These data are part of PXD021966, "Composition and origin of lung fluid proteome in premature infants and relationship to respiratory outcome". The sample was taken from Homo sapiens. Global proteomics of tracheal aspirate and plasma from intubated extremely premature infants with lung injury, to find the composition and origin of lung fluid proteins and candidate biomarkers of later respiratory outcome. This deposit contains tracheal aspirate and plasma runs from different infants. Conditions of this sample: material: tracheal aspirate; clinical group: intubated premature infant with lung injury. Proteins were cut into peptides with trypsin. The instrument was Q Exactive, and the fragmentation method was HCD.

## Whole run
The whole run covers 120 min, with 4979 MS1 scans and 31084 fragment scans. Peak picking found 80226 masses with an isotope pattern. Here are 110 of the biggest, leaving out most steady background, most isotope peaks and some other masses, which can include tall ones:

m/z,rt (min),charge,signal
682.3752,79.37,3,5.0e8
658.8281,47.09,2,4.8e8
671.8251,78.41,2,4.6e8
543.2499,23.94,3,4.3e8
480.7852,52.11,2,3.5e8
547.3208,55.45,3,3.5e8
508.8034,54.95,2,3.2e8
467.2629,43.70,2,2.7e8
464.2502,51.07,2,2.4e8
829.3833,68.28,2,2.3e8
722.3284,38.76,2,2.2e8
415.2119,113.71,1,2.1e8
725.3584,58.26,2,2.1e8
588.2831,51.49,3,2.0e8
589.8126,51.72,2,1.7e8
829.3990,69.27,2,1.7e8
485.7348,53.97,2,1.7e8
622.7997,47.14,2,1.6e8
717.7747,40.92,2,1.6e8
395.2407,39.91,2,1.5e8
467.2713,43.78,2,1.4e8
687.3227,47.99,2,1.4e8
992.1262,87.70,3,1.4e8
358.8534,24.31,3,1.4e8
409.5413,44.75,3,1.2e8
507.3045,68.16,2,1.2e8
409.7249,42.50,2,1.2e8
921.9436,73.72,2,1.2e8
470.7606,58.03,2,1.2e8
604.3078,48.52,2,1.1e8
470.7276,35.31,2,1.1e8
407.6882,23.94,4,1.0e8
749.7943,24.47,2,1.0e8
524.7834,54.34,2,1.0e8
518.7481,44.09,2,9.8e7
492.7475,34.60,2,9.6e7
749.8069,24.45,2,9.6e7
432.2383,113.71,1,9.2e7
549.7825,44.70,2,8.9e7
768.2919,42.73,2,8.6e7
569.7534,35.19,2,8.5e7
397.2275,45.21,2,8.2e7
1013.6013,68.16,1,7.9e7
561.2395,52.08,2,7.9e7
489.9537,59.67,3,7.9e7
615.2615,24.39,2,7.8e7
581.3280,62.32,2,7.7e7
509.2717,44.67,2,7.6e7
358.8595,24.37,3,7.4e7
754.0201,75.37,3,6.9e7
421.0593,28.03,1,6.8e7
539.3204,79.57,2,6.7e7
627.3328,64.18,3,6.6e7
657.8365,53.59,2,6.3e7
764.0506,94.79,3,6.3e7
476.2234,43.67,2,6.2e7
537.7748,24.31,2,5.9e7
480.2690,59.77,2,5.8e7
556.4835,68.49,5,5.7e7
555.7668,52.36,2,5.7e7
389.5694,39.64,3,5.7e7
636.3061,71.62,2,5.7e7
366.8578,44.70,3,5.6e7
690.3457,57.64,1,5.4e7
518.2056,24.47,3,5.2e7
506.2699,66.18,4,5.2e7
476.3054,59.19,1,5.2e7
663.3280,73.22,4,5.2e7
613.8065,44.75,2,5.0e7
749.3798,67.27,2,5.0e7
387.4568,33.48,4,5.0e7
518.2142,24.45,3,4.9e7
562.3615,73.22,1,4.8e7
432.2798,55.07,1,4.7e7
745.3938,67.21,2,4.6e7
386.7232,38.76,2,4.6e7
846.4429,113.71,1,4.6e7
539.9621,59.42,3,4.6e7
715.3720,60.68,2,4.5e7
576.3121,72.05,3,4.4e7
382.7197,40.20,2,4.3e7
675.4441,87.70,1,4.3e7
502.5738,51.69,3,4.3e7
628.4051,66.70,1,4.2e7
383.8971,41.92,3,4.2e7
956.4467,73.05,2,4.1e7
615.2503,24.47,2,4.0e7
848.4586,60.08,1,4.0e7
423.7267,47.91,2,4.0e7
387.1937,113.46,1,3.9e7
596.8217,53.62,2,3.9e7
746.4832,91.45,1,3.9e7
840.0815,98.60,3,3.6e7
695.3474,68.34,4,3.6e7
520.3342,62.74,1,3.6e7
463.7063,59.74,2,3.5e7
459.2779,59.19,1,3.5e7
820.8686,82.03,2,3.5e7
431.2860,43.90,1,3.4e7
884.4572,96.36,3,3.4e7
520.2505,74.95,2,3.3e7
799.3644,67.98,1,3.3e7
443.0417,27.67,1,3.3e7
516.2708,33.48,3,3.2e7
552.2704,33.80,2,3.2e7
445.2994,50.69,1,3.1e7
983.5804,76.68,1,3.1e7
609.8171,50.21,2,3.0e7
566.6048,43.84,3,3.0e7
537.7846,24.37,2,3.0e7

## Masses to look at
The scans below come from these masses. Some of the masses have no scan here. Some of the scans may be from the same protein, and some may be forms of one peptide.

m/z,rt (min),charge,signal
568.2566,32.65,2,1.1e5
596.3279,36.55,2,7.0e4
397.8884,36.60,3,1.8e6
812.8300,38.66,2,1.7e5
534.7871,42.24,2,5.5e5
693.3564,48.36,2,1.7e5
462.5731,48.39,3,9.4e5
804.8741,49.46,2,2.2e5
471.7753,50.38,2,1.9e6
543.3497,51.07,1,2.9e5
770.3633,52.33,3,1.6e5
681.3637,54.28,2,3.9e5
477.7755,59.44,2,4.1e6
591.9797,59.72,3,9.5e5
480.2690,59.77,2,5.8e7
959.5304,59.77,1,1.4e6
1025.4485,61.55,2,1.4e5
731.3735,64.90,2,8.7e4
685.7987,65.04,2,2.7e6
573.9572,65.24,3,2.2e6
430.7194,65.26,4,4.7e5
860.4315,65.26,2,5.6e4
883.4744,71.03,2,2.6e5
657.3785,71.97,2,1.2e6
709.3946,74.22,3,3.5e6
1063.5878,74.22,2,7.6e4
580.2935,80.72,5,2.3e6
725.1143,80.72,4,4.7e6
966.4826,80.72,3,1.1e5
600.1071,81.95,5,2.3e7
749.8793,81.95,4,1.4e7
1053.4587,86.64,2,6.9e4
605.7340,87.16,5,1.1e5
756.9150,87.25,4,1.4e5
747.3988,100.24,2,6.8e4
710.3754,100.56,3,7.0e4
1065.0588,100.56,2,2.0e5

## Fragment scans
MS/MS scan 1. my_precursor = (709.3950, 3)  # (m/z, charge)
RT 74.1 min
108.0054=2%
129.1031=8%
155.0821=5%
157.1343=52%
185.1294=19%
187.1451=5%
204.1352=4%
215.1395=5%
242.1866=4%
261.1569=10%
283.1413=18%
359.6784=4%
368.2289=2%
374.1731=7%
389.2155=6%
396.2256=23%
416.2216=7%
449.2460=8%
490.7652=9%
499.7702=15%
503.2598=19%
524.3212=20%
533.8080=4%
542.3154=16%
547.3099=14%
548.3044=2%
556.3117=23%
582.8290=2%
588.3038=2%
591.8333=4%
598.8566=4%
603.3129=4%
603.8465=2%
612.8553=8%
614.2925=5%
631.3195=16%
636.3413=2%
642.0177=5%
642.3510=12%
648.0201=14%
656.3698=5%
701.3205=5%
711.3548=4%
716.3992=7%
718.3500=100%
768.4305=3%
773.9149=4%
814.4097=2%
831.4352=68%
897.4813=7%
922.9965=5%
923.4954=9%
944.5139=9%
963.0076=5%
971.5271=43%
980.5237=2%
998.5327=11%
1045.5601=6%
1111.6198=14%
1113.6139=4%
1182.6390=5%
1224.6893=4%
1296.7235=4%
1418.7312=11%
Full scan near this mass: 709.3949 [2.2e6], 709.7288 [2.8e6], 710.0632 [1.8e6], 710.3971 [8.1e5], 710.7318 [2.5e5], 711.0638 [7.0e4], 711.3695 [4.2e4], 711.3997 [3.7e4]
Possible identities: {"ALPGQLKPFETLLSQNQGGK": "99%"}
Protein: Glutathione S-transferase P (GSTP1, P09211)
Assigned peaks: y(1)-H2O 129.10 | internal PG 155.08 | a(2) 157.13 | b(2) 185.13 | internal TL-CO 187.15 | y(2) 204.14 | internal TL 215.14 | internal LK 242.19 | y(3) 261.16 | internal PGQ 283.14 | y(7)(2+) 359.68 | internal PFE 374.17 | y(4) 389.22 | internal LPGQ 396.23 | y(8)(2+) 416.22 | y(5) 503.26 | internal PGQLK 524.32 | b(11)-H2O(2+) 582.83 | internal PFETL 588.30 | b(11)(2+) 591.83 | y(6)-NH3 614.29 | y(6) 631.32 | y(18)(3+) 648.02 | y(7)-NH3 701.32 | y(7) 718.35 | y(14)(2+) 773.91 | y(8)-NH3 814.41 | y(8) 831.44 | y(17)(2+) 923.00 | y(17)(2+) 13C 923.50 | y(9) 944.51 | y(18)-NH3(2+) 963.01 | y(18)(2+) 971.53 | y(10) 1045.56 | y(13) 1418.73

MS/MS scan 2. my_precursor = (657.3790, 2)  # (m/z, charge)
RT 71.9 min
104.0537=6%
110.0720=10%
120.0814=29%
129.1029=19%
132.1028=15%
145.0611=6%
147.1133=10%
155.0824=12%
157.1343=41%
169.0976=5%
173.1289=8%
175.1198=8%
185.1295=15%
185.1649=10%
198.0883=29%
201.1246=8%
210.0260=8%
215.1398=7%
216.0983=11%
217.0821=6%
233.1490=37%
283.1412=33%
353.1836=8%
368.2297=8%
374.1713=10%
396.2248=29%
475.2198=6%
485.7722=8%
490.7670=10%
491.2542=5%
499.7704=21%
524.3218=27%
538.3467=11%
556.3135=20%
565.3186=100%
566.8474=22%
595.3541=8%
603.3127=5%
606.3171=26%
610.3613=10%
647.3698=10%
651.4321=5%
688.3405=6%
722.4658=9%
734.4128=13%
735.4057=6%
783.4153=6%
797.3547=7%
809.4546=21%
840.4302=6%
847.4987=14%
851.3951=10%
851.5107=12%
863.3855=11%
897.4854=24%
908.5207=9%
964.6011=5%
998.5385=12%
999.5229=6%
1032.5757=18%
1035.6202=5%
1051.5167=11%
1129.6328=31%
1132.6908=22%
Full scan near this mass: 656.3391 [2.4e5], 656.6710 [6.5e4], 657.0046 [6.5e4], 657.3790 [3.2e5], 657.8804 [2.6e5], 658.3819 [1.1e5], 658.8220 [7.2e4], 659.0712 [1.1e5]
Compared with scan 1, this peptide measures about 812.42 Da lighter. Recurring here: that scan's b(2). Shifted by that mass, divided by the ion's charge: that scan's y(13) to 606.32 (y(5) here), y(18)(2+) to 565.32 (y(10)(2+) here).
Possible identities: {"ALPGQLKPFETL": "99%"}
Protein: Glutathione S-transferase P (GSTP1, P09211)
Assigned peaks: immonium F 120.08 | y(1) 132.10 | a(2) 157.13 | b(2) 185.13 | y(2)-H2O 215.14 | y(2) 233.15 | internal PGQ 283.14 | internal PFE 374.17 | internal LPGQ 396.22 | internal PFET 475.22 | y(4)-H2O 491.25 | internal PGQLK 524.32 | y(10)-H2O(2+) 556.31 | y(10)(2+) 565.32 | y(5) 606.32 | y(6) 734.41 | y(7) 847.50 | y(9) 1032.58 | y(10) 1129.63

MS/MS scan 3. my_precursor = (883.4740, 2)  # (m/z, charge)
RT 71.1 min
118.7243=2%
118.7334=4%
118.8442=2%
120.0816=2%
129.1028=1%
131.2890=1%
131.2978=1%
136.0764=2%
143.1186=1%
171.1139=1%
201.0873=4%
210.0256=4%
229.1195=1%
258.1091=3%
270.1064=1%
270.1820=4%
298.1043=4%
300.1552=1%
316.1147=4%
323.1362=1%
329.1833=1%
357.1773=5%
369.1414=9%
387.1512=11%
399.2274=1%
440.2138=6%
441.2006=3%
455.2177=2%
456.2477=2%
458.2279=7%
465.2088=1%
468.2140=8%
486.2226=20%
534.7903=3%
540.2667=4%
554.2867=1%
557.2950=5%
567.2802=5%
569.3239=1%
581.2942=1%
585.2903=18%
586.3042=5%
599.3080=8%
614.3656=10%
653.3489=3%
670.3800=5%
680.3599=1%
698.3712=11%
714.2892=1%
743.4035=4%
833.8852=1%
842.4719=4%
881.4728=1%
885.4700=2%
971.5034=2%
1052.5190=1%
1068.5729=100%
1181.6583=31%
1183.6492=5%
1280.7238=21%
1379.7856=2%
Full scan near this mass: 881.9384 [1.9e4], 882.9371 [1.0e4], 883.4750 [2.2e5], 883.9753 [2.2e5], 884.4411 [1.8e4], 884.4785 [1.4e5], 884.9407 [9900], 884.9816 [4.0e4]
Possible identities: {"EGEAVVLPEVEPGLTAR": "99%"}
Protein: Syndecan-1 (SDC1, P18827)
Assigned peaks: internal AV-CO 143.12 | internal AV 171.11 | internal EA 201.09 | internal EV 229.12 | internal GEA 258.11 | internal AVV 270.18 | b(3)-H2O 298.10 | internal EAV 300.16 | b(3) 316.11 | internal GEAV 357.18 | b(4)-H2O 369.14 | b(4) 387.15 | internal EAVV 399.23 | internal PEVE 455.22 | a(5) 458.23 | b(5)-H2O 468.21 | b(5) 486.22 | y(10)(2+) 534.79 | a(6) 557.30 | b(6)-H2O 567.28 | b(6) 585.29 | y(6) 614.37 | a(7) 670.38 | b(7)-H2O 680.36 | b(7) 698.37 | y(7) 743.40 | y(8) 842.47 | y(9) 971.50 | y(10) 1068.57 | y(11) 1181.66 | y(12) 1280.72 | y(13) 1379.79

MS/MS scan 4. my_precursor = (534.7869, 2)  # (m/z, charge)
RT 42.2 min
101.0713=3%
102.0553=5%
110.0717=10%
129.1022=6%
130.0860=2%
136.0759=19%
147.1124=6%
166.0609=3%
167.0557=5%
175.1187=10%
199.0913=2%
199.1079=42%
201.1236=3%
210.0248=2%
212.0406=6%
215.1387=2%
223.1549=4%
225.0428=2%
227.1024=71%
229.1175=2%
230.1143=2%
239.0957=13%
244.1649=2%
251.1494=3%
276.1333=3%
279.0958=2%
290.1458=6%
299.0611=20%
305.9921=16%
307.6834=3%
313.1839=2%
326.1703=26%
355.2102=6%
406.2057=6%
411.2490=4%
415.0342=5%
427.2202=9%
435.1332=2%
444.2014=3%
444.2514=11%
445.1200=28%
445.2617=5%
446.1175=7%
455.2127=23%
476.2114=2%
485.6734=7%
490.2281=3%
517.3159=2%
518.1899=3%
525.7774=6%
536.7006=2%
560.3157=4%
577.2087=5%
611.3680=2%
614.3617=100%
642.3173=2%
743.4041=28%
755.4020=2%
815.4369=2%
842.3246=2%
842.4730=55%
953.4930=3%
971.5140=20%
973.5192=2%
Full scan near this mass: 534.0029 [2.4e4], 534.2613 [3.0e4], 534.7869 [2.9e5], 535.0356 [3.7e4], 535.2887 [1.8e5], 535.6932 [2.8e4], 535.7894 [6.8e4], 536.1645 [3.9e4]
Compared with scan 3, this peptide measures about 697.37 Da lighter. The peaks in common include that scan's y(6), y(7), y(8) and y(9).
Possible identities: {"PEVEPGLTAR": "99%"}
Protein: Syndecan-1 (SDC1, P18827)
Assigned peaks: immonium E 102.06 | y(1) 175.12 | a(2) 199.11 | internal EV-CO 201.12 | internal LT 215.14 | b(2) 227.10 | internal EV 229.12 | y(6)(2+) 307.68 | b(3) 326.17 | a(4) 427.22 | b(4) 455.21 | precursor-H2O(2+) 525.78 | y(6) 614.36 | y(7) 743.40 | y(8) 842.47 | y(9) 971.51

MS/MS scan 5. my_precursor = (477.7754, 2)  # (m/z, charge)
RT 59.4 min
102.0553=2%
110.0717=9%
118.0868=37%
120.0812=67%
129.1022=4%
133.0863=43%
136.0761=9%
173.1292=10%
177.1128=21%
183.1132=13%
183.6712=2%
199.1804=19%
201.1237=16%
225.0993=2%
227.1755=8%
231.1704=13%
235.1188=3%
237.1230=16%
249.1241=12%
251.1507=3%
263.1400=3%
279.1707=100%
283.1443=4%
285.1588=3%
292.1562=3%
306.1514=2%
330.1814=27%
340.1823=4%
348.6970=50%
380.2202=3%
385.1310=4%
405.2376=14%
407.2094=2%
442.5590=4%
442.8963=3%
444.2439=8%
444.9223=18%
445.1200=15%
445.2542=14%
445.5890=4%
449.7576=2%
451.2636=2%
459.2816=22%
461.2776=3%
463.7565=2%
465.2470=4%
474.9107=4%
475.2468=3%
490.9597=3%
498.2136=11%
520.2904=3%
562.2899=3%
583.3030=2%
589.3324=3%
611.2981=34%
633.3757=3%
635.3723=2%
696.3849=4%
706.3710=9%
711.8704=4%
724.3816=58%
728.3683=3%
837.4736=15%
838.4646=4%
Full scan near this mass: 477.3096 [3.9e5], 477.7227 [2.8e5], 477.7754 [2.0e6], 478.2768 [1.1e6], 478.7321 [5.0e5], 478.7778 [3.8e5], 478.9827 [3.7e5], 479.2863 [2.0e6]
Possible identities: {"LLSHC[Carbamidomethyl]LLV": "95%"}
Protein: Hemoglobin subunit alpha (HBA1, P69905) (or a close relative)
Assigned peaks: immonium H 110.07 | y(1) 118.09 | a(2) 199.18 | b(2) 227.18 | y(2) 231.17 | b(5)(2+) 306.15 | internal SHC[Carbamidomethyl] 385.13 | b(4) 451.26 | internal LSHC[Carbamidomethyl] 498.21 | a(5) 583.30 | b(5) 611.30 | a(6) 696.38 | b(6)-H2O 706.37 | b(6) 724.38 | y(6) 728.37 | b(7) 837.47

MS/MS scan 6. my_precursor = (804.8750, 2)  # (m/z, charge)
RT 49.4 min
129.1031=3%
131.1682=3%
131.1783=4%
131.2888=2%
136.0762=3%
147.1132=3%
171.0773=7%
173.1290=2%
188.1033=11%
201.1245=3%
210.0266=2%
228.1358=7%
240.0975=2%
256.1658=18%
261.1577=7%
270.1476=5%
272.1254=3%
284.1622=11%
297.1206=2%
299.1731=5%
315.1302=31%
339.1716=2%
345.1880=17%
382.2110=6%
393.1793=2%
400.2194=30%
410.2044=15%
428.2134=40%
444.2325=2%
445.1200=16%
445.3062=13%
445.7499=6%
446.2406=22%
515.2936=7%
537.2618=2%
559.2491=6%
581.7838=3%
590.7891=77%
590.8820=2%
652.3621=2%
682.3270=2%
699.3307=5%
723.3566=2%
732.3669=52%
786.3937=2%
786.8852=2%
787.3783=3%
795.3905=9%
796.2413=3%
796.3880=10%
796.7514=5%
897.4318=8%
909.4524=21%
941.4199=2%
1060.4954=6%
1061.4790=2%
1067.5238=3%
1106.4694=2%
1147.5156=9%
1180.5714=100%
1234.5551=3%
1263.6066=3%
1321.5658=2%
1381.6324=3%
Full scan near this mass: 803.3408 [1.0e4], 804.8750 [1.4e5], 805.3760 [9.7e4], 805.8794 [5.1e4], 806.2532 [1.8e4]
Possible identities: {"ISSSSSYTNYADSVK": "90%"}
Protein: Immunoglobulin heavy variable 3-11 (IGHV3-11, P01762)
Assigned peaks: y(1)-H2O 129.10 | immonium Y 136.08 | y(1) 147.11 | a(2) 173.13 | b(2) 201.12 | b(3)-H2O 270.15 | y(7) 796.39 | y(8) 897.43 | y(9) 1060.50 | y(10) 1147.52 | y(11) 1234.56 | y(12) 1321.57

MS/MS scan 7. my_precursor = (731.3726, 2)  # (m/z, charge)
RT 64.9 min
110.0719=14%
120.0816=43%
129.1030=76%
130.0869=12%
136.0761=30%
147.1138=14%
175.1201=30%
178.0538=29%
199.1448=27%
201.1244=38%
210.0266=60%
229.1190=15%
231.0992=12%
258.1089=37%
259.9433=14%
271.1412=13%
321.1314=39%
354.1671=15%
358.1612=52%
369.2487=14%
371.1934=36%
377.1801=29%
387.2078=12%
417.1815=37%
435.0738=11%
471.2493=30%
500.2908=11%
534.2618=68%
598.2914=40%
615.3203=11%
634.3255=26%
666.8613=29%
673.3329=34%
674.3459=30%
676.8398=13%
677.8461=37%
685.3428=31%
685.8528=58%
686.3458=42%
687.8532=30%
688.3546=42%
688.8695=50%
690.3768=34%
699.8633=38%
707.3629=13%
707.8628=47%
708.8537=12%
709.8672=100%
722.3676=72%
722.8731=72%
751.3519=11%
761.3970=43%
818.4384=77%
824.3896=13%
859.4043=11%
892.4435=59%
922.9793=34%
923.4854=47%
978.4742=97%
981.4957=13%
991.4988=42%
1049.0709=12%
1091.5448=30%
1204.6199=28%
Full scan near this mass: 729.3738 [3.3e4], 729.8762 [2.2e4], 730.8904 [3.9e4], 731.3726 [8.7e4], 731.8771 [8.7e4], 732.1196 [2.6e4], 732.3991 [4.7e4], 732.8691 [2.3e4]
Possible identities: {"QELLC[Carbamidomethyl]GASLISDR": "99%"}
Protein: Prothrombin (F2, P00734)
Assigned peaks: y(1) 175.12 | b(2) 258.11 | b(3)-NH3 354.17 | b(3) 371.19 | y(3) 377.18 | internal LLC[Carbamidomethyl] 387.21 | y(6) 690.38 | precursor-H2O(2+) 722.37 | precursor-NH3(2+) 722.87 | y(8) 818.44 | b(8) 859.40 | y(9) 978.47 | y(10) 1091.54 | y(11) 1204.62

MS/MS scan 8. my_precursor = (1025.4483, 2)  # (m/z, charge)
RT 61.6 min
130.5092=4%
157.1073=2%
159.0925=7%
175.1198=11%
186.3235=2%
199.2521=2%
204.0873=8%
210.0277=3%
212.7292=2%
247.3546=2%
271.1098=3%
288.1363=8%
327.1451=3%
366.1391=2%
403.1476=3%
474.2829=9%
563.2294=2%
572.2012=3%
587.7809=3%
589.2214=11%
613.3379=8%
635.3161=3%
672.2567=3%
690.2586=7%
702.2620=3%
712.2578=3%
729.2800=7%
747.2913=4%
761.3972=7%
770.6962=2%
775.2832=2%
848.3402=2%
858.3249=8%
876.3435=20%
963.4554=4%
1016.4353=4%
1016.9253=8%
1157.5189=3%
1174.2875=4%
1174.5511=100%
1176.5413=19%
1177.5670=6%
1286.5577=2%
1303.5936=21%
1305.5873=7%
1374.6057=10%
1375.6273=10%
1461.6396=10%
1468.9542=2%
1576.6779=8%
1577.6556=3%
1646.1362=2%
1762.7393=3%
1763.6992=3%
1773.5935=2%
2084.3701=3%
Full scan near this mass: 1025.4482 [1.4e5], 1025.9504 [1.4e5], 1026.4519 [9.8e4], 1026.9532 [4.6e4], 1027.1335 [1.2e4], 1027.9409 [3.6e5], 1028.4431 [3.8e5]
Possible identities: {"WTGEDSAEPNSDSAEWIR": "99%"}
Protein: Extracellular superoxide dismutase [Cu-Zn] (SOD3, P08294)
Assigned peaks: y(1)-H2O 157.11 | immonium W 159.09 | y(1) 175.12 | b(2) 288.14 | b(3)-H2O 327.15 | internal TGED 403.15 | y(3) 474.28 | y(10)(2+) 587.78 | b(5) 589.22 | b(7)-H2O 729.28 | b(7) 747.29 | y(6) 761.40 | a(8) 848.34 | b(8)-H2O 858.32 | b(8) 876.34 | y(8) 963.46 | precursor-H2O(2+) 1016.44 | precursor-NH3(2+) 1016.93 | y(10)-NH3 1157.52 | y(10) 1174.55 | y(11)-NH3 1286.56 | y(11) 1303.59 | y(12) 1374.61 | y(13) 1461.64 | y(14) 1576.68 | y(16) 1762.74

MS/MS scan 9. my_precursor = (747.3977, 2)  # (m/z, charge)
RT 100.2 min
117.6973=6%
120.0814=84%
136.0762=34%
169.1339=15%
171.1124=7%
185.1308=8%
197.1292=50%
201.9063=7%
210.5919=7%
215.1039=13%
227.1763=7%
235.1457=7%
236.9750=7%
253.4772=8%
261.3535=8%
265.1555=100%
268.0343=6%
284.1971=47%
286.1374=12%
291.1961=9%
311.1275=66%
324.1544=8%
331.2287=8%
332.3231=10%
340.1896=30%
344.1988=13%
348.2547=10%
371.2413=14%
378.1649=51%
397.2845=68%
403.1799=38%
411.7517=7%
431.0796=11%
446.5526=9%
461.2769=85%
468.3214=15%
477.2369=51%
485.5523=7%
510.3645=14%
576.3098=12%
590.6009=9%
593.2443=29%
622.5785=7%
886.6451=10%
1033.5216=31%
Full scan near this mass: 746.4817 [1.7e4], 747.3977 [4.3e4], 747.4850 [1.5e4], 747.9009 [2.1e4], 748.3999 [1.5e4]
Possible identities: {"DVYVVTDQIPVFV": "99%"}
Protein: Transmembrane glycoprotein NMB (GPNMB, Q14956)
Assigned peaks: immonium F 120.08 | immonium Y 136.08 | internal PV-CO 169.13 | internal PV 197.13 | b(2) 215.10 | y(2) 265.16 | internal PVF 344.20 | b(3) 378.16 | y(4) 461.28 | b(4) 477.24 | b(5) 576.31 | b(9) 1033.52

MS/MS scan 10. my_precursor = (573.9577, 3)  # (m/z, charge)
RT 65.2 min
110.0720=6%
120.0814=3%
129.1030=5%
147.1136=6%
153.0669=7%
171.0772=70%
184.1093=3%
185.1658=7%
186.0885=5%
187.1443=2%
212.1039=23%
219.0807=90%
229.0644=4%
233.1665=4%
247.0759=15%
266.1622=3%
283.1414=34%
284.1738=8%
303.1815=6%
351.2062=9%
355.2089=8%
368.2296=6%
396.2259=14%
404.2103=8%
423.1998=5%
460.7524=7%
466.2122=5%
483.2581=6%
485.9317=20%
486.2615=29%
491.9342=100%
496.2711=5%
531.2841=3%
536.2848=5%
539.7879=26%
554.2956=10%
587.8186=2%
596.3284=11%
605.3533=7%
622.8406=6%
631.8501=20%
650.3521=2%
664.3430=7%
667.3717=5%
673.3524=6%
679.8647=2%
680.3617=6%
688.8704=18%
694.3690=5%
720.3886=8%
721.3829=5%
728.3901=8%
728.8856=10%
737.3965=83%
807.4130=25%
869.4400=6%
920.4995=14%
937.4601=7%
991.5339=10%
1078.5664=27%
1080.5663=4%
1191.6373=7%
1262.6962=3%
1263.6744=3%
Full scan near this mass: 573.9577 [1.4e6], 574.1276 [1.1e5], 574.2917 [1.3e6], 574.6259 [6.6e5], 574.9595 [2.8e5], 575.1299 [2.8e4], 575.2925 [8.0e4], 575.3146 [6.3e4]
Possible identities: {"DMPNALSALSDLHAHK": "99%"}
Protein: Hemoglobin subunit alpha (HBA1, P69905) (or a close relative)
Assigned peaks: immonium H 110.07 | y(1)-H2O 129.10 | y(1) 147.11 | internal PN-CO 184.11 | internal NA 186.09 | internal PN 212.10 | a(2) 219.08 | b(2)-H2O 229.06 | b(2) 247.08 | y(2)-H2O 266.16 | internal PNA 283.14 | y(2) 284.17 | y(5)(2+) 303.18 | y(3) 355.21 | internal PNAL 396.23 | y(7)(2+) 404.21 | y(8)(2+) 460.75 | internal PNALS 483.26 | y(14)(3+) 491.93 | y(9)(2+) 496.27 | y(10)(2+) 539.79 | internal PNALSA 554.30 | y(11)-NH3(2+) 587.82 | y(11)(2+) 596.33 | y(5) 605.35 | y(12)-H2O(2+) 622.84 | y(12)(2+) 631.85 | y(13)-H2O(2+) 679.86 | y(13)-NH3(2+) 680.36 | y(13)(2+) 688.87 | y(6) 720.39 | y(14)-H2O(2+) 728.39 | y(14)-NH3(2+) 728.89 | y(14)(2+) 737.40 | y(7) 807.41 | y(8) 920.50 | y(9) 991.53 | y(10) 1078.57 | y(12) 1262.70

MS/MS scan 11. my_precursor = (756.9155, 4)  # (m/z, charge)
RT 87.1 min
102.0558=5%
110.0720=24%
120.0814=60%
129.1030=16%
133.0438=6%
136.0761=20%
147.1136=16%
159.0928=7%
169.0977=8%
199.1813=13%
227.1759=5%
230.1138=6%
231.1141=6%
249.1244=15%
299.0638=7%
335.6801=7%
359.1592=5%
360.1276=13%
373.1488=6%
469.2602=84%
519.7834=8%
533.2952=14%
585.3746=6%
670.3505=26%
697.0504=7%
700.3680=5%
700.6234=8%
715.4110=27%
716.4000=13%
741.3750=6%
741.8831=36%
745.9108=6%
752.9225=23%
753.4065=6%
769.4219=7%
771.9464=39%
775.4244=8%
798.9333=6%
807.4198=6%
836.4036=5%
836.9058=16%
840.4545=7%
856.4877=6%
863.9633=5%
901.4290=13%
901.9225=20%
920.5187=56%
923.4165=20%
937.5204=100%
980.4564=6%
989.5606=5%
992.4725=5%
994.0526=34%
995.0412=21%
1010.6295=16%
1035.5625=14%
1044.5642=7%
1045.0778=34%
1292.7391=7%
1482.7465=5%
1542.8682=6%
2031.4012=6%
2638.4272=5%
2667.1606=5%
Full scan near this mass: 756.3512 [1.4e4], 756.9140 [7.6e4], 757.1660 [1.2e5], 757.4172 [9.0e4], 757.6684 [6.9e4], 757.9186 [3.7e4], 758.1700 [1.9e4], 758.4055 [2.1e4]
Possible identities: {"LLSHC[Carbamidomethyl]LLVTLAAHLPAEFTPAVHASLDK": "90%"}
Protein: Hemoglobin subunit alpha (HBA1, P69905) (or a close relative)
Assigned peaks: immonium E 102.06 | immonium H 110.07 | immonium F 120.08 | y(1)-H2O 129.10 | immonium C(cam) 133.04 | y(1) 147.11 | internal PA 169.10 | a(2) 199.18 | b(2) 227.18 | internal FT-H2O 231.11 | internal FT 249.12 | y(6)(2+) 335.68 | y(9)(2+) 469.26 | y(10)(2+) 519.78 | y(5) 533.30 | y(6) 670.35 | y(20)(3+) 697.05 | b(13)(2+) 715.41 | y(14)(2+) 741.88 | y(7) 769.42 | b(14)(2+) 771.95 | y(8) 840.45 | b(17)(2+) 920.52 | y(9) 937.52 | b(18)(2+) 994.05 | b(19)-H2O(2+) 1035.56 | b(19)(2+) 1044.56 | y(20)(2+) 1045.08 | b(12) 1292.74 | y(14) 1482.75 | b(14) 1542.87

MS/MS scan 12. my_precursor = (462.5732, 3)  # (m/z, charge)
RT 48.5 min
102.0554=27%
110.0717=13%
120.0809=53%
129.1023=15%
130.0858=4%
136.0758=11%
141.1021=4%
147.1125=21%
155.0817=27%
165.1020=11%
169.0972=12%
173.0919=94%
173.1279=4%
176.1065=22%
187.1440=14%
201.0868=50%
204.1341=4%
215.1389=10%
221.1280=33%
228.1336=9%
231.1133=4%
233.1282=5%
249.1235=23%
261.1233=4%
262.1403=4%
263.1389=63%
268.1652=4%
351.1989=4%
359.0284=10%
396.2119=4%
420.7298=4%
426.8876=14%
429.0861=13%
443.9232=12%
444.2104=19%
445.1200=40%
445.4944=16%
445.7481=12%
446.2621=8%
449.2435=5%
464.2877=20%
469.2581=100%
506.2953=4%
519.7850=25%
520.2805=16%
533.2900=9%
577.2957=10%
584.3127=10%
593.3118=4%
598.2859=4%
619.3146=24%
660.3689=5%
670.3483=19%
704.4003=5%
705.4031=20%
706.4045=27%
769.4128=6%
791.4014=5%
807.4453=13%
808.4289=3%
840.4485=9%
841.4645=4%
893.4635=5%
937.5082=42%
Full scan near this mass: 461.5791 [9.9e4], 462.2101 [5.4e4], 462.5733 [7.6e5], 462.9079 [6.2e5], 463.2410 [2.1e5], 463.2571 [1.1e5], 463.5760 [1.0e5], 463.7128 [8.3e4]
Compared with scan 11, this peptide measures about 1638.94 Da lighter. The peaks in common include that scan's y(1), y(5), y(6), y(7), y(8), y(9), y(9)(2+) and y(10)(2+).
Possible identities: {"AEFTPAVHASLDK": "99%"}
Protein: Hemoglobin subunit alpha (HBA1, P69905) (or a close relative)
Assigned peaks: immonium E 102.06 | immonium H 110.07 | immonium F 120.08 | y(1)-H2O 129.10 | y(1)-NH3 130.09 | internal PA-CO 141.10 | y(1) 147.11 | internal PA 169.10 | a(2) 173.09 | b(2) 201.09 | internal FT-CO 221.13 | internal FT-H2O 231.11 | internal FT 249.12 | y(2) 262.14 | internal PAV 268.17 | y(8)(2+) 420.73 | y(9)(2+) 469.26 | y(10)(2+) 519.79 | y(5) 533.29 | y(11)-H2O(2+) 584.31 | y(11)(2+) 593.31 | y(6) 670.35 | y(7) 769.41 | y(8) 840.45 | y(9) 937.51

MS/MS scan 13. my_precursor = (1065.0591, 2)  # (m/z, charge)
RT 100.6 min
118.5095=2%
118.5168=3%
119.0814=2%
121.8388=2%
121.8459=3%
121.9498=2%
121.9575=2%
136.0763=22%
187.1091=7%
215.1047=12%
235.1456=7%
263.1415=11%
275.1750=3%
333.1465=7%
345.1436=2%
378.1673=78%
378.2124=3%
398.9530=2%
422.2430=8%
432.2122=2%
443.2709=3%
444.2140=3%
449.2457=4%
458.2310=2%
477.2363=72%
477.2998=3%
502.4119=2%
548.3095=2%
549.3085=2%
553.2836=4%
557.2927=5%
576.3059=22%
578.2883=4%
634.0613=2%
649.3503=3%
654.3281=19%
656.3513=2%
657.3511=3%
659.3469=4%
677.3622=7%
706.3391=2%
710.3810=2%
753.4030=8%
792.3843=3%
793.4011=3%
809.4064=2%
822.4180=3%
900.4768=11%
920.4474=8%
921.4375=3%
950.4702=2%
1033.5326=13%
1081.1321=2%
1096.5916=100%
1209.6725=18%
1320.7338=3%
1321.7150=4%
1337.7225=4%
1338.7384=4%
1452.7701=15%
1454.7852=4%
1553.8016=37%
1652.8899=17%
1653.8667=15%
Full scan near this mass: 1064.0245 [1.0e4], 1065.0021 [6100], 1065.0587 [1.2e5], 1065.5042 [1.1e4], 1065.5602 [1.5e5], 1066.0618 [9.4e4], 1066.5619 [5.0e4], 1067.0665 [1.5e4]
Against scan 9, the neutral mass is about 635.32 Da heavier. The peaks in common include that scan's b(2), b(3), b(4), b(5) and b(9). Shifted by that mass: scan 9's y(2) to 900.48 (y(7) here), y(4) to 1096.59 (y(9) here).
Possible identities: {"DVYVVTDQIPVFVTMFQK": "99%"}
Protein: Transmembrane glycoprotein NMB (GPNMB, Q14956)
Assigned peaks: immonium Y 136.08 | a(2) 187.11 | b(2) 215.10 | internal VY-CO 235.15 | internal VY 263.14 | y(2) 275.18 | internal TDQ 345.14 | b(3) 378.17 | y(3) 422.24 | internal PVFV 443.27 | internal VTDQ 444.21 | a(4) 449.25 | internal TDQI 458.23 | b(4) 477.24 | a(5) 548.31 | y(4) 553.28 | b(5) 576.31 | y(5) 654.33 | b(6)-H2O 659.35 | b(6) 677.36 | y(6) 753.40 | b(7) 792.38 | y(7) 900.48 | b(8) 920.45 | b(9) 1033.53 | y(9) 1096.59 | y(10) 1209.67 | y(11)-NH3 1320.73 | y(11) 1337.72 | y(12) 1452.77 | y(13) 1553.80 | y(14) 1652.89

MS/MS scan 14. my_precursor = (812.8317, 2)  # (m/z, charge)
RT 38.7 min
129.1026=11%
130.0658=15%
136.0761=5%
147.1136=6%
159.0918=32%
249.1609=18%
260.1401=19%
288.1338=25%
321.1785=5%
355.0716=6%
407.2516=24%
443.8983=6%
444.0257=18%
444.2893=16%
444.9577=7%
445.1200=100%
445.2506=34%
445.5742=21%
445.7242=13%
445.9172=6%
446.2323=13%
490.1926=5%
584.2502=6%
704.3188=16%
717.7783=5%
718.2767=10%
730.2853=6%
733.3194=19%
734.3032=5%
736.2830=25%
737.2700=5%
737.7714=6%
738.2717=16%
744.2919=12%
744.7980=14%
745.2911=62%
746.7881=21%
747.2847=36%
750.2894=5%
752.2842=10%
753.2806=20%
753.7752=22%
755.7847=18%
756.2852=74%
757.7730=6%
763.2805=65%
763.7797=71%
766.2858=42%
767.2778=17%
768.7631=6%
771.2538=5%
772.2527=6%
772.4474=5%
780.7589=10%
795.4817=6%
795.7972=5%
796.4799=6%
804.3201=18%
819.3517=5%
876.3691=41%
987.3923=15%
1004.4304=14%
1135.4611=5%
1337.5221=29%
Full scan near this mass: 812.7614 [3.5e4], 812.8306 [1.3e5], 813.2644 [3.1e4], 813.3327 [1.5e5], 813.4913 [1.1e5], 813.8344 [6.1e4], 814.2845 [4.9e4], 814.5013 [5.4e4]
Possible identities: {"WTSDMQGDGEEQNK": "99%"}
Protein: 14-3-3 protein epsilon (YWHAE, P62258)
Assigned peaks: y(1)-H2O 129.10 | y(1) 147.11 | immonium W 159.09 | a(2) 260.14 | b(2) 288.13 | b(4) 490.19 | y(6) 704.32 | precursor-NH3(2+) 804.32 | y(7) 819.35 | y(8) 876.37 | y(9)-NH3 987.39 | y(9) 1004.43 | y(10) 1135.46 | y(12) 1337.52

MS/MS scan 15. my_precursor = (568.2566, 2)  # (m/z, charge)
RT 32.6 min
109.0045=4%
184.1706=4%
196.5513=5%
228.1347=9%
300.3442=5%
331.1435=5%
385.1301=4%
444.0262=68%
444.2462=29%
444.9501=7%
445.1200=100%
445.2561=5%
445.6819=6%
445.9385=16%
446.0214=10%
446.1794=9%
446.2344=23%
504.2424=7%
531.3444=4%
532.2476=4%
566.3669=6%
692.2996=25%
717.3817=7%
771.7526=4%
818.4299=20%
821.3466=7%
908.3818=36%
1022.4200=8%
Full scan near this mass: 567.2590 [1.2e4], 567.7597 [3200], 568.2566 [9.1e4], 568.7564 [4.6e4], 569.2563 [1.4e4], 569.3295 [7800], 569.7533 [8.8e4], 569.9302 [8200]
Possible identities: {"LNSEGMEEAR": "99%"}
Protein: Bisphosphoglycerate mutase (BPGM, P07738)
Assigned peaks: b(2) 228.13 | y(8)-NH3(2+) 446.18 | y(4) 504.24 | y(6) 692.30 | y(7) 821.35 | y(8) 908.38 | y(9) 1022.42

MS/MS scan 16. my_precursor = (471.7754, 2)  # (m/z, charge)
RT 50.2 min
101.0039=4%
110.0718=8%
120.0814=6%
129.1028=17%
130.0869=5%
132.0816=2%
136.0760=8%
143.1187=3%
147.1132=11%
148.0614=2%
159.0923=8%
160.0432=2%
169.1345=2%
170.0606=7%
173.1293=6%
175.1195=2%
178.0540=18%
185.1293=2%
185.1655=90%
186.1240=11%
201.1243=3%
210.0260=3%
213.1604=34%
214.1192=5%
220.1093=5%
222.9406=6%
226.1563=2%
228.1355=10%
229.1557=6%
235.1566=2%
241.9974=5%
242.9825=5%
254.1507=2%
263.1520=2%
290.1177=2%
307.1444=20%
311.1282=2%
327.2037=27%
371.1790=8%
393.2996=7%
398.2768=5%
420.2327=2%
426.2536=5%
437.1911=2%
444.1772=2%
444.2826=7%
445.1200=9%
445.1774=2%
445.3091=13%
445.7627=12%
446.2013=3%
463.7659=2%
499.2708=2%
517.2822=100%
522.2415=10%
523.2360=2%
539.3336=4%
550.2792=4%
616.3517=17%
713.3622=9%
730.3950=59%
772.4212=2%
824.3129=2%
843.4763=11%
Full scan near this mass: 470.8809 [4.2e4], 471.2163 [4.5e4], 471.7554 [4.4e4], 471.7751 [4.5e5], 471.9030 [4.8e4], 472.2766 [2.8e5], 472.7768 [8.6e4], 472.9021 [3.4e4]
Possible identities: {"VLNVPLC[Carbamidomethyl]K": "99%"}
Protein: Folate receptor alpha (FOLR1, P15328)
Assigned peaks: y(1)-H2O 129.10 | y(1)-NH3 130.09 | y(1) 147.11 | a(2) 185.17 | internal NV-CO 186.12 | b(2) 213.16 | internal NV 214.12 | internal LN 228.14 | y(2)-NH3 290.12 | y(2) 307.14 | b(3) 327.20 | internal PLC[Carbamidomethyl] 371.18 | y(3) 420.23 | y(4)-H2O 499.27 | y(4) 517.28 | y(5) 616.35 | y(6)-NH3 713.36 | y(6) 730.40 | y(7) 843.48

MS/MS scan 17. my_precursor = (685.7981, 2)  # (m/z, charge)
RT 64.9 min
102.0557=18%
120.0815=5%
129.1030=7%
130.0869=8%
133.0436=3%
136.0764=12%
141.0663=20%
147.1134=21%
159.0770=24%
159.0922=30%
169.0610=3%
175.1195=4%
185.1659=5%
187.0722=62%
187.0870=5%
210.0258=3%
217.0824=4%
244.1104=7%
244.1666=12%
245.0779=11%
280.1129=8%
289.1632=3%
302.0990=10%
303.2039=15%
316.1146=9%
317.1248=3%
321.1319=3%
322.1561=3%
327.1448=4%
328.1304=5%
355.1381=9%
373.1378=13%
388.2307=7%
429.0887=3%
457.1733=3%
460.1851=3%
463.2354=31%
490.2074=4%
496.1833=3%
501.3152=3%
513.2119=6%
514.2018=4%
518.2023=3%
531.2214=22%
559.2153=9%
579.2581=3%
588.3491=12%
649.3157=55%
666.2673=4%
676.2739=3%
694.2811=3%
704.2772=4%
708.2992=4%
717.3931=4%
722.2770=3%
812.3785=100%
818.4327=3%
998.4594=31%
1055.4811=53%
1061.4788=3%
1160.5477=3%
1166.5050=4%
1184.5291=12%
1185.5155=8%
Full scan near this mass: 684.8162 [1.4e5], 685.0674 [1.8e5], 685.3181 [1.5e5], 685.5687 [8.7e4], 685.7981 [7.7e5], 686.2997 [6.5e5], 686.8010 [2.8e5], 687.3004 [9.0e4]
Possible identities: {"ADEGWYWC[Carbamidomethyl]GVK": "99%"}
Protein: Polymeric immunoglobulin receptor (PIGR, P01833)
Assigned peaks: immonium E 102.06 | y(1)-H2O 129.10 | y(1)-NH3 130.09 | immonium C(cam) 133.04 | immonium Y 136.08 | y(1) 147.11 | a(2) 159.08 | immonium W 159.09 | b(2)-H2O 169.06 | b(2) 187.07 | internal DE-CO 217.08 | internal GW 244.11 | internal DE 245.08 | internal DEG 302.10 | y(3) 303.20 | b(3) 316.11 | b(4) 373.14 | y(4) 463.24 | a(5) 531.22 | b(5) 559.22 | y(5) 649.32 | a(6) 694.28 | b(6)-H2O 704.28 | b(6) 722.28 | y(6) 812.38 | y(7) 998.46 | y(8) 1055.48 | y(9)-H2O 1166.51 | y(9) 1184.53

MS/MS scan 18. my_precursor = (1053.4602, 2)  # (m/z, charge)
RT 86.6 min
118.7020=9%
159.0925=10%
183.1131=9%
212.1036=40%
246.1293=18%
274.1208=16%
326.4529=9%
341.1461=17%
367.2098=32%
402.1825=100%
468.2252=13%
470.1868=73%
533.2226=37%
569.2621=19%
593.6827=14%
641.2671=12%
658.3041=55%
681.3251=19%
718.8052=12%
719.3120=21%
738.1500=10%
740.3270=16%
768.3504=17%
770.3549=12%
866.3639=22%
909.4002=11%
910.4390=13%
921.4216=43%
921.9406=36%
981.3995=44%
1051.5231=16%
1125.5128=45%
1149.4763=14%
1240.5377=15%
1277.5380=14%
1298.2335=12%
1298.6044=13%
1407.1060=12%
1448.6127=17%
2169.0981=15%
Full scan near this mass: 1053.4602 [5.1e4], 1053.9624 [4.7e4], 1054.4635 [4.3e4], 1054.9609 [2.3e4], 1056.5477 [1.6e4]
Possible identities: {"C[Carbamidomethyl]IQMWFDPAQGNPNEEVA": "99%"}
Protein: Folate receptor alpha (FOLR1, P15328)
Assigned peaks: immonium W 159.09 | internal NP 212.10 | a(2) 246.13 | b(2) 274.12 | internal PNE 341.15 | b(3) 402.18 | internal PNEE 470.19 | b(4) 533.22 | y(6)-NH3 641.27 | y(6) 658.30 | b(5) 719.31 | b(6) 866.36 | b(7) 981.40 | y(11) 1125.51 | b(9) 1149.48 | y(12) 1240.54 | b(10) 1277.54 | b(12) 1448.61

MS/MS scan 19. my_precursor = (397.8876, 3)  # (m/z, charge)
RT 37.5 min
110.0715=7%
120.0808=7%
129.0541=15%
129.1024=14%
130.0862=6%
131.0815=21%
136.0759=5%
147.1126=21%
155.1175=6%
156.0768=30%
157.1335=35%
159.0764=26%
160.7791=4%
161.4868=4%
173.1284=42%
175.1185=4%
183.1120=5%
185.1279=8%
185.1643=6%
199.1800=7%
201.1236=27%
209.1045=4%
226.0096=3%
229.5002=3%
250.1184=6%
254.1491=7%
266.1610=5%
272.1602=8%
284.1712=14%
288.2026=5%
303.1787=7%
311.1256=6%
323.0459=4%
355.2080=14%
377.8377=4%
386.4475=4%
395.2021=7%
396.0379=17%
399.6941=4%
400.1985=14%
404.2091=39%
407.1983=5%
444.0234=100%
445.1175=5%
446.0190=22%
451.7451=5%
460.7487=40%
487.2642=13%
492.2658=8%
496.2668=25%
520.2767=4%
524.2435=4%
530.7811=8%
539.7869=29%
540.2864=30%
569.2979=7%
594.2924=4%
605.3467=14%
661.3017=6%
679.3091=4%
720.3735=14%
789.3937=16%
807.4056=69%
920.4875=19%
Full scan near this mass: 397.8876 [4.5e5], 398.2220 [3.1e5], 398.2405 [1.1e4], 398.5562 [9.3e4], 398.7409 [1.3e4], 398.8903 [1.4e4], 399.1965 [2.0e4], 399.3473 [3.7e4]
Compared with scan 10, the neutral mass is about 528.21 Da lighter. Recurring here: that scan's y(5)(2+), y(6), y(7), y(7)(2+), y(8), y(8)(2+), y(9)(2+) and y(10)(2+).
Possible identities: {"LSALSDLHAHK": "99%"}
Protein: Hemoglobin subunit alpha (HBA1, P69905) (or a close relative)
Assigned peaks: immonium H 110.07 | y(1)-H2O 129.10 | y(1)-NH3 130.09 | internal SA-CO 131.08 | y(1) 147.11 | internal AL-CO 157.13 | internal SA 159.08 | a(2) 173.13 | b(2)-H2O 183.11 | internal AL 185.13 | b(2) 201.12 | internal HA 209.10 | b(3)-H2O 254.15 | y(2)-H2O 266.16 | b(3) 272.16 | y(2) 284.17 | y(5)(2+) 303.18 | y(3) 355.21 | y(7)-H2O(2+) 395.20 | y(7)(2+) 404.21 | y(8)-H2O(2+) 451.75 | y(8)(2+) 460.75 | y(9)-H2O(2+) 487.26 | y(4) 492.27 | y(9)(2+) 496.27 | y(10)-H2O(2+) 530.78 | y(10)(2+) 539.79 | y(10)(2+) 13C 540.29 | b(6)-H2O 569.30 | y(5) 605.35 | y(6) 720.37 | y(7)-H2O 789.39 | y(7) 807.41 | y(8) 920.49

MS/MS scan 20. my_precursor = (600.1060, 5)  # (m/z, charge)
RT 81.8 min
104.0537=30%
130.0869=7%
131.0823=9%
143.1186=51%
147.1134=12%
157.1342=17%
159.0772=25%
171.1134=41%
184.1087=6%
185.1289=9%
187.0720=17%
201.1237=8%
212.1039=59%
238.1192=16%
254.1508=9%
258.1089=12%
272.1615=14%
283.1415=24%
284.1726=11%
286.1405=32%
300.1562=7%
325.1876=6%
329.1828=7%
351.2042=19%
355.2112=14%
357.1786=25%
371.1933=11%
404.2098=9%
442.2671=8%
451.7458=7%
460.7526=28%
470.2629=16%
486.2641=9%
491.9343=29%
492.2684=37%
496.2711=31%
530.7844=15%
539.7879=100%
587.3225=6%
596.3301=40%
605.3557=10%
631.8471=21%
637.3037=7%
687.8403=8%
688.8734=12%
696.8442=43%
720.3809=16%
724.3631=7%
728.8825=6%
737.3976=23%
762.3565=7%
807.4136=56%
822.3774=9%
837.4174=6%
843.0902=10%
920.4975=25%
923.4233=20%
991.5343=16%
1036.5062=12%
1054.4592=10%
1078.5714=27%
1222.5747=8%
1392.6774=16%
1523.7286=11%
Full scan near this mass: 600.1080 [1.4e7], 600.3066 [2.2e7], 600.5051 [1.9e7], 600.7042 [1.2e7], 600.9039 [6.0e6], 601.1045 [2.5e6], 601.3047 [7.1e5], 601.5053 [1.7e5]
Against scan 10, this peptide measures about 1276.64 Da heavier. The peaks in common include that scan's y(9)(2+), y(10), y(10)(2+), y(11)(2+), y(12)(2+), y(13)(2+), y(14)(2+) and y(14)(3+). Moved by the same mass: that scan's b(2) to 1523.73 (b(15) here).
Possible identities: {"VADALTNAVAHVDDMPNALSALSDLHAHK": "99%"}
Protein: Hemoglobin subunit alpha (HBA1, P69905) (or a close relative)
Assigned peaks: immonium M 104.05 | y(1)-NH3 130.09 | internal SA-CO 131.08 | a(2) 143.12 | y(1) 147.11 | internal AL-CO 157.13 | internal SA 159.08 | b(2) 171.11 | internal PN-CO 184.11 | internal AL 185.13 | internal AD 187.07 | internal LS 201.12 | internal PN 212.10 | internal ALS-H2O 254.15 | internal ADA 258.11 | internal ALS 272.16 | internal PNA 283.14 | y(2) 284.17 | b(3) 286.14 | internal DAL 300.16 | a(4) 329.18 | y(3) 355.21 | b(4) 357.18 | internal ADAL 371.19 | y(7)(2+) 404.21 | a(5) 442.27 | y(8)-H2O(2+) 451.75 | y(8)(2+) 460.75 | b(5) 470.26 | y(14)(3+) 491.93 | y(4) 492.27 | y(9)(2+) 496.27 | y(10)-H2O(2+) 530.78 | y(10)(2+) 539.79 | y(11)-H2O(2+) 587.32 | y(11)(2+) 596.33 | y(5) 605.36 | y(12)(2+) 631.85 | b(14)-H2O(2+) 687.84 | y(13)(2+) 688.87 | b(14)(2+) 696.84 | y(6) 720.38 | y(14)-NH3(2+) 728.88 | y(14)(2+) 737.40 | y(7) 807.41 | y(24)(3+) 843.09 | y(8) 920.50 | y(9) 991.53 | y(10) 1078.57 | b(14) 1392.68 | b(15) 1523.73

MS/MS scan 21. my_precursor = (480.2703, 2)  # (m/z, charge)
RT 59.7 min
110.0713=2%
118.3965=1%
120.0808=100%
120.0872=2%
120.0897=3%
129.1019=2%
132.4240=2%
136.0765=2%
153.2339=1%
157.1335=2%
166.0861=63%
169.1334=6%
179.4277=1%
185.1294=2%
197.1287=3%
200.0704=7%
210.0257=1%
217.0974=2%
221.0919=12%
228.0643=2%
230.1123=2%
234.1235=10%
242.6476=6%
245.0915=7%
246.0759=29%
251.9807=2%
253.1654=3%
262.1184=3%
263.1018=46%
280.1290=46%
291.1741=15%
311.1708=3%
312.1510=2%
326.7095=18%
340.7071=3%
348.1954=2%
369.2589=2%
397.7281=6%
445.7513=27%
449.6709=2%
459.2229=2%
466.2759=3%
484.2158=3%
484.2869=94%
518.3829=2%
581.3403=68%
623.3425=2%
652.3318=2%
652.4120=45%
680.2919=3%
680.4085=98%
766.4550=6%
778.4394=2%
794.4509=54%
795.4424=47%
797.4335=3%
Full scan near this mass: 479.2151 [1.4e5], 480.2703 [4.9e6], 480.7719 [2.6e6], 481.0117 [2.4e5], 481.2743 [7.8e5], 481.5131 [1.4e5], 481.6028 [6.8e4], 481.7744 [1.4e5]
Possible identities: {"LRVDPVNF": "95%"}
Protein: Hemoglobin subunit alpha (HBA1, P69905) (or a close relative)
Assigned peaks: immonium F 120.08 | y(1) 166.09 | internal PV-CO 169.13 | internal PV 197.13 | b(4)(2+) 242.65 | b(2)-NH3 253.17 | y(2)-H2O 262.12 | y(2)-NH3 263.10 | y(2) 280.13 | b(5)(2+) 291.17 | internal PVN 311.17 | b(6)(2+) 340.71 | b(3) 369.26 | b(7)(2+) 397.73 | y(4)-NH3 459.22 | b(4)-H2O 466.28 | b(4) 484.29 | b(5) 581.34 | a(6) 652.41 | b(6) 680.41 | a(7) 766.46 | b(7) 794.45

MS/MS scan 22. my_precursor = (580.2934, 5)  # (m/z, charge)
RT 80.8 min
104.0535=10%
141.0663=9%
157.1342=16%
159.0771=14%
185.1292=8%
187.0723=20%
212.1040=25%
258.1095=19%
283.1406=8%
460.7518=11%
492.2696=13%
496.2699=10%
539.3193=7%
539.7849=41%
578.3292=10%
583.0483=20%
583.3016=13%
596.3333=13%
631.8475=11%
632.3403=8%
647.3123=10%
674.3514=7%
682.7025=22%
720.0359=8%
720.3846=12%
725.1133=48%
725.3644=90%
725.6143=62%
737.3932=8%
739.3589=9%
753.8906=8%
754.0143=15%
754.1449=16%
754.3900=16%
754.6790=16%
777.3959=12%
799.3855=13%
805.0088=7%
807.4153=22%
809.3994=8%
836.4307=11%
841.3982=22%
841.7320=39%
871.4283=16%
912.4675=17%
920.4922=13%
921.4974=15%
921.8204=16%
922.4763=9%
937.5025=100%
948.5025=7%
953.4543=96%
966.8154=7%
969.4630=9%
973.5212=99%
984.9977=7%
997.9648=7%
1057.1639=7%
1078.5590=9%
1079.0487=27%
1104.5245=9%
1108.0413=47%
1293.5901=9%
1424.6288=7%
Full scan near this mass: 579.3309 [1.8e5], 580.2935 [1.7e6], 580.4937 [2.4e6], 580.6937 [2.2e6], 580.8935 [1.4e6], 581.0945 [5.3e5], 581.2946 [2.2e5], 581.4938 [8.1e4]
Relative to scan 20, this peptide measures about 99.06 Da lighter. Shared peaks include scan 20's y(8), y(8)(2+), y(9)(2+), y(10), y(10)(2+), y(11)(2+), y(12)(2+) and y(14)(2+). Moved by the same mass, divided by the ion's charge: scan 20's b(3) to 187.07 (b(2) here), b(4) to 258.11 (b(3) here), b(14) to 1293.59 (b(13) here), b(14)(2+) to 647.31 (b(13)(2+) here).
Possible identities: {"ADALTNAVAHVDDMPNALSALSDLHAHK": "90%"}
Protein: Hemoglobin subunit alpha (HBA1, P69905) (or a close relative)
Assigned peaks: immonium M 104.05 | a(2) 159.08 | b(2) 187.07 | b(3) 258.11 | internal PNA 283.14 | y(8)(2+) 460.75 | y(4) 492.27 | y(9)(2+) 496.27 | y(10)(2+) 539.78 | y(11)(2+) 596.33 | y(12)(2+) 631.85 | b(13)(2+) 647.31 | y(6) 720.38 | precursor(4+) 725.11 | precursor(4+) 13C 725.36 | precursor(4+) 13C2 725.61 | y(14)(2+) 737.39 | b(8)-NH3 739.36 | y(7) 807.42 | y(23)(3+) 809.40 | y(8) 920.49 | y(9)-H2O 973.52 | y(10) 1078.56 | b(13) 1293.59 | b(14) 1424.63

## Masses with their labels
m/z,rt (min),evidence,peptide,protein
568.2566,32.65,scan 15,LNSEGMEEAR,BPGM
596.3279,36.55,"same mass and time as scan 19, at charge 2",LSALSDLHAHK,HBA1 (or a close relative)
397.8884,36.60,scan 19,LSALSDLHAHK,HBA1 (or a close relative)
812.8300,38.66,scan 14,WTSDMQGDGEEQNK,YWHAE
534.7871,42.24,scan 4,PEVEPGLTAR,SDC1
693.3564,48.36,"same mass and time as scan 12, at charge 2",AEFTPAVHASLDK,HBA1 (or a close relative)
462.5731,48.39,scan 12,AEFTPAVHASLDK,HBA1 (or a close relative)
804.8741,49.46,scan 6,ISSSSSYTNYADSVK,IGHV3-11
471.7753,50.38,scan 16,VLNVPLC[Carbamidomethyl]K,FOLR1
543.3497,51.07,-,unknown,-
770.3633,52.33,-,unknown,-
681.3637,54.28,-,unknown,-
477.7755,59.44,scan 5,LLSHC[Carbamidomethyl]LLV,HBA1 (or a close relative)
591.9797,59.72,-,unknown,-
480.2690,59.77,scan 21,LRVDPVNF,HBA1 (or a close relative)
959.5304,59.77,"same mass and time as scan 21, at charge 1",LRVDPVNF,HBA1 (or a close relative)
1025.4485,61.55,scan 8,WTGEDSAEPNSDSAEWIR,SOD3
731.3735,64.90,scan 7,QELLC[Carbamidomethyl]GASLISDR,F2
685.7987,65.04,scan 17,ADEGWYWC[Carbamidomethyl]GVK,PIGR
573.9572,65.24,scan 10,DMPNALSALSDLHAHK,HBA1 (or a close relative)
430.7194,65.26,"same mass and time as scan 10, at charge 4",DMPNALSALSDLHAHK,HBA1 (or a close relative)
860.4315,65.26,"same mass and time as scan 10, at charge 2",DMPNALSALSDLHAHK,HBA1 (or a close relative)
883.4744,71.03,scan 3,EGEAVVLPEVEPGLTAR,SDC1
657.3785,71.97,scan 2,ALPGQLKPFETL,GSTP1
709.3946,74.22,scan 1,ALPGQLKPFETLLSQNQGGK,GSTP1
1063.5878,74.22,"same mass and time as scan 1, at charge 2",ALPGQLKPFETLLSQNQGGK,GSTP1
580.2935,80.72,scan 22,ADALTNAVAHVDDMPNALSALSDLHAHK,HBA1 (or a close relative)
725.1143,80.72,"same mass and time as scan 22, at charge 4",ADALTNAVAHVDDMPNALSALSDLHAHK,HBA1 (or a close relative)
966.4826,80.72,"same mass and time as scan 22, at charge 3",ADALTNAVAHVDDMPNALSALSDLHAHK,HBA1 (or a close relative)
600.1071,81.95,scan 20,VADALTNAVAHVDDMPNALSALSDLHAHK,HBA1 (or a close relative)
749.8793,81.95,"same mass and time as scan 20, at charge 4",VADALTNAVAHVDDMPNALSALSDLHAHK,HBA1 (or a close relative)
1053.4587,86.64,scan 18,C[Carbamidomethyl]IQMWFDPAQGNPNEEVA,FOLR1
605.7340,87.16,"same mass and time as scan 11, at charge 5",LLSHC[Carbamidomethyl]LLVTLAAHLPAEFTPAVHASLDK,HBA1 (or a close relative)
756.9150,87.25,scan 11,LLSHC[Carbamidomethyl]LLVTLAAHLPAEFTPAVHASLDK,HBA1 (or a close relative)
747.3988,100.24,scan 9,DVYVVTDQIPVFV,GPNMB
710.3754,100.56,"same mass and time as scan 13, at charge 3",DVYVVTDQIPVFVTMFQK,GPNMB
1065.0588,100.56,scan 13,DVYVVTDQIPVFVTMFQK,GPNMB

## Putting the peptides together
- Scans 1 and 2: 2 peptides of Glutathione S-transferase P (GSTP1, P09211). These scans cover residues 122-141 of its 210 residues.
- Scans 3 and 4: 2 peptides of Syndecan-1 (SDC1, P18827). These scans cover residues 101-117 of its 310 residues.
- Scans 5, 10, 11, 12, 19, 20, 21 and 22: 8 peptides of Hemoglobin subunit alpha (HBA1, P69905). These scans cover residues 63-99 and 101-128 of its 142 residues. 2 of the peptides could also come from a close relative.
- Scans 9 and 13: 2 peptides of Transmembrane glycoprotein NMB (GPNMB, Q14956). These scans cover residues 228-245 of its 572 residues.
- Scans 16 and 18: 2 peptides of Folate receptor alpha (FOLR1, P15328). These scans cover residues 129-136 and 209-226 of its 257 residues.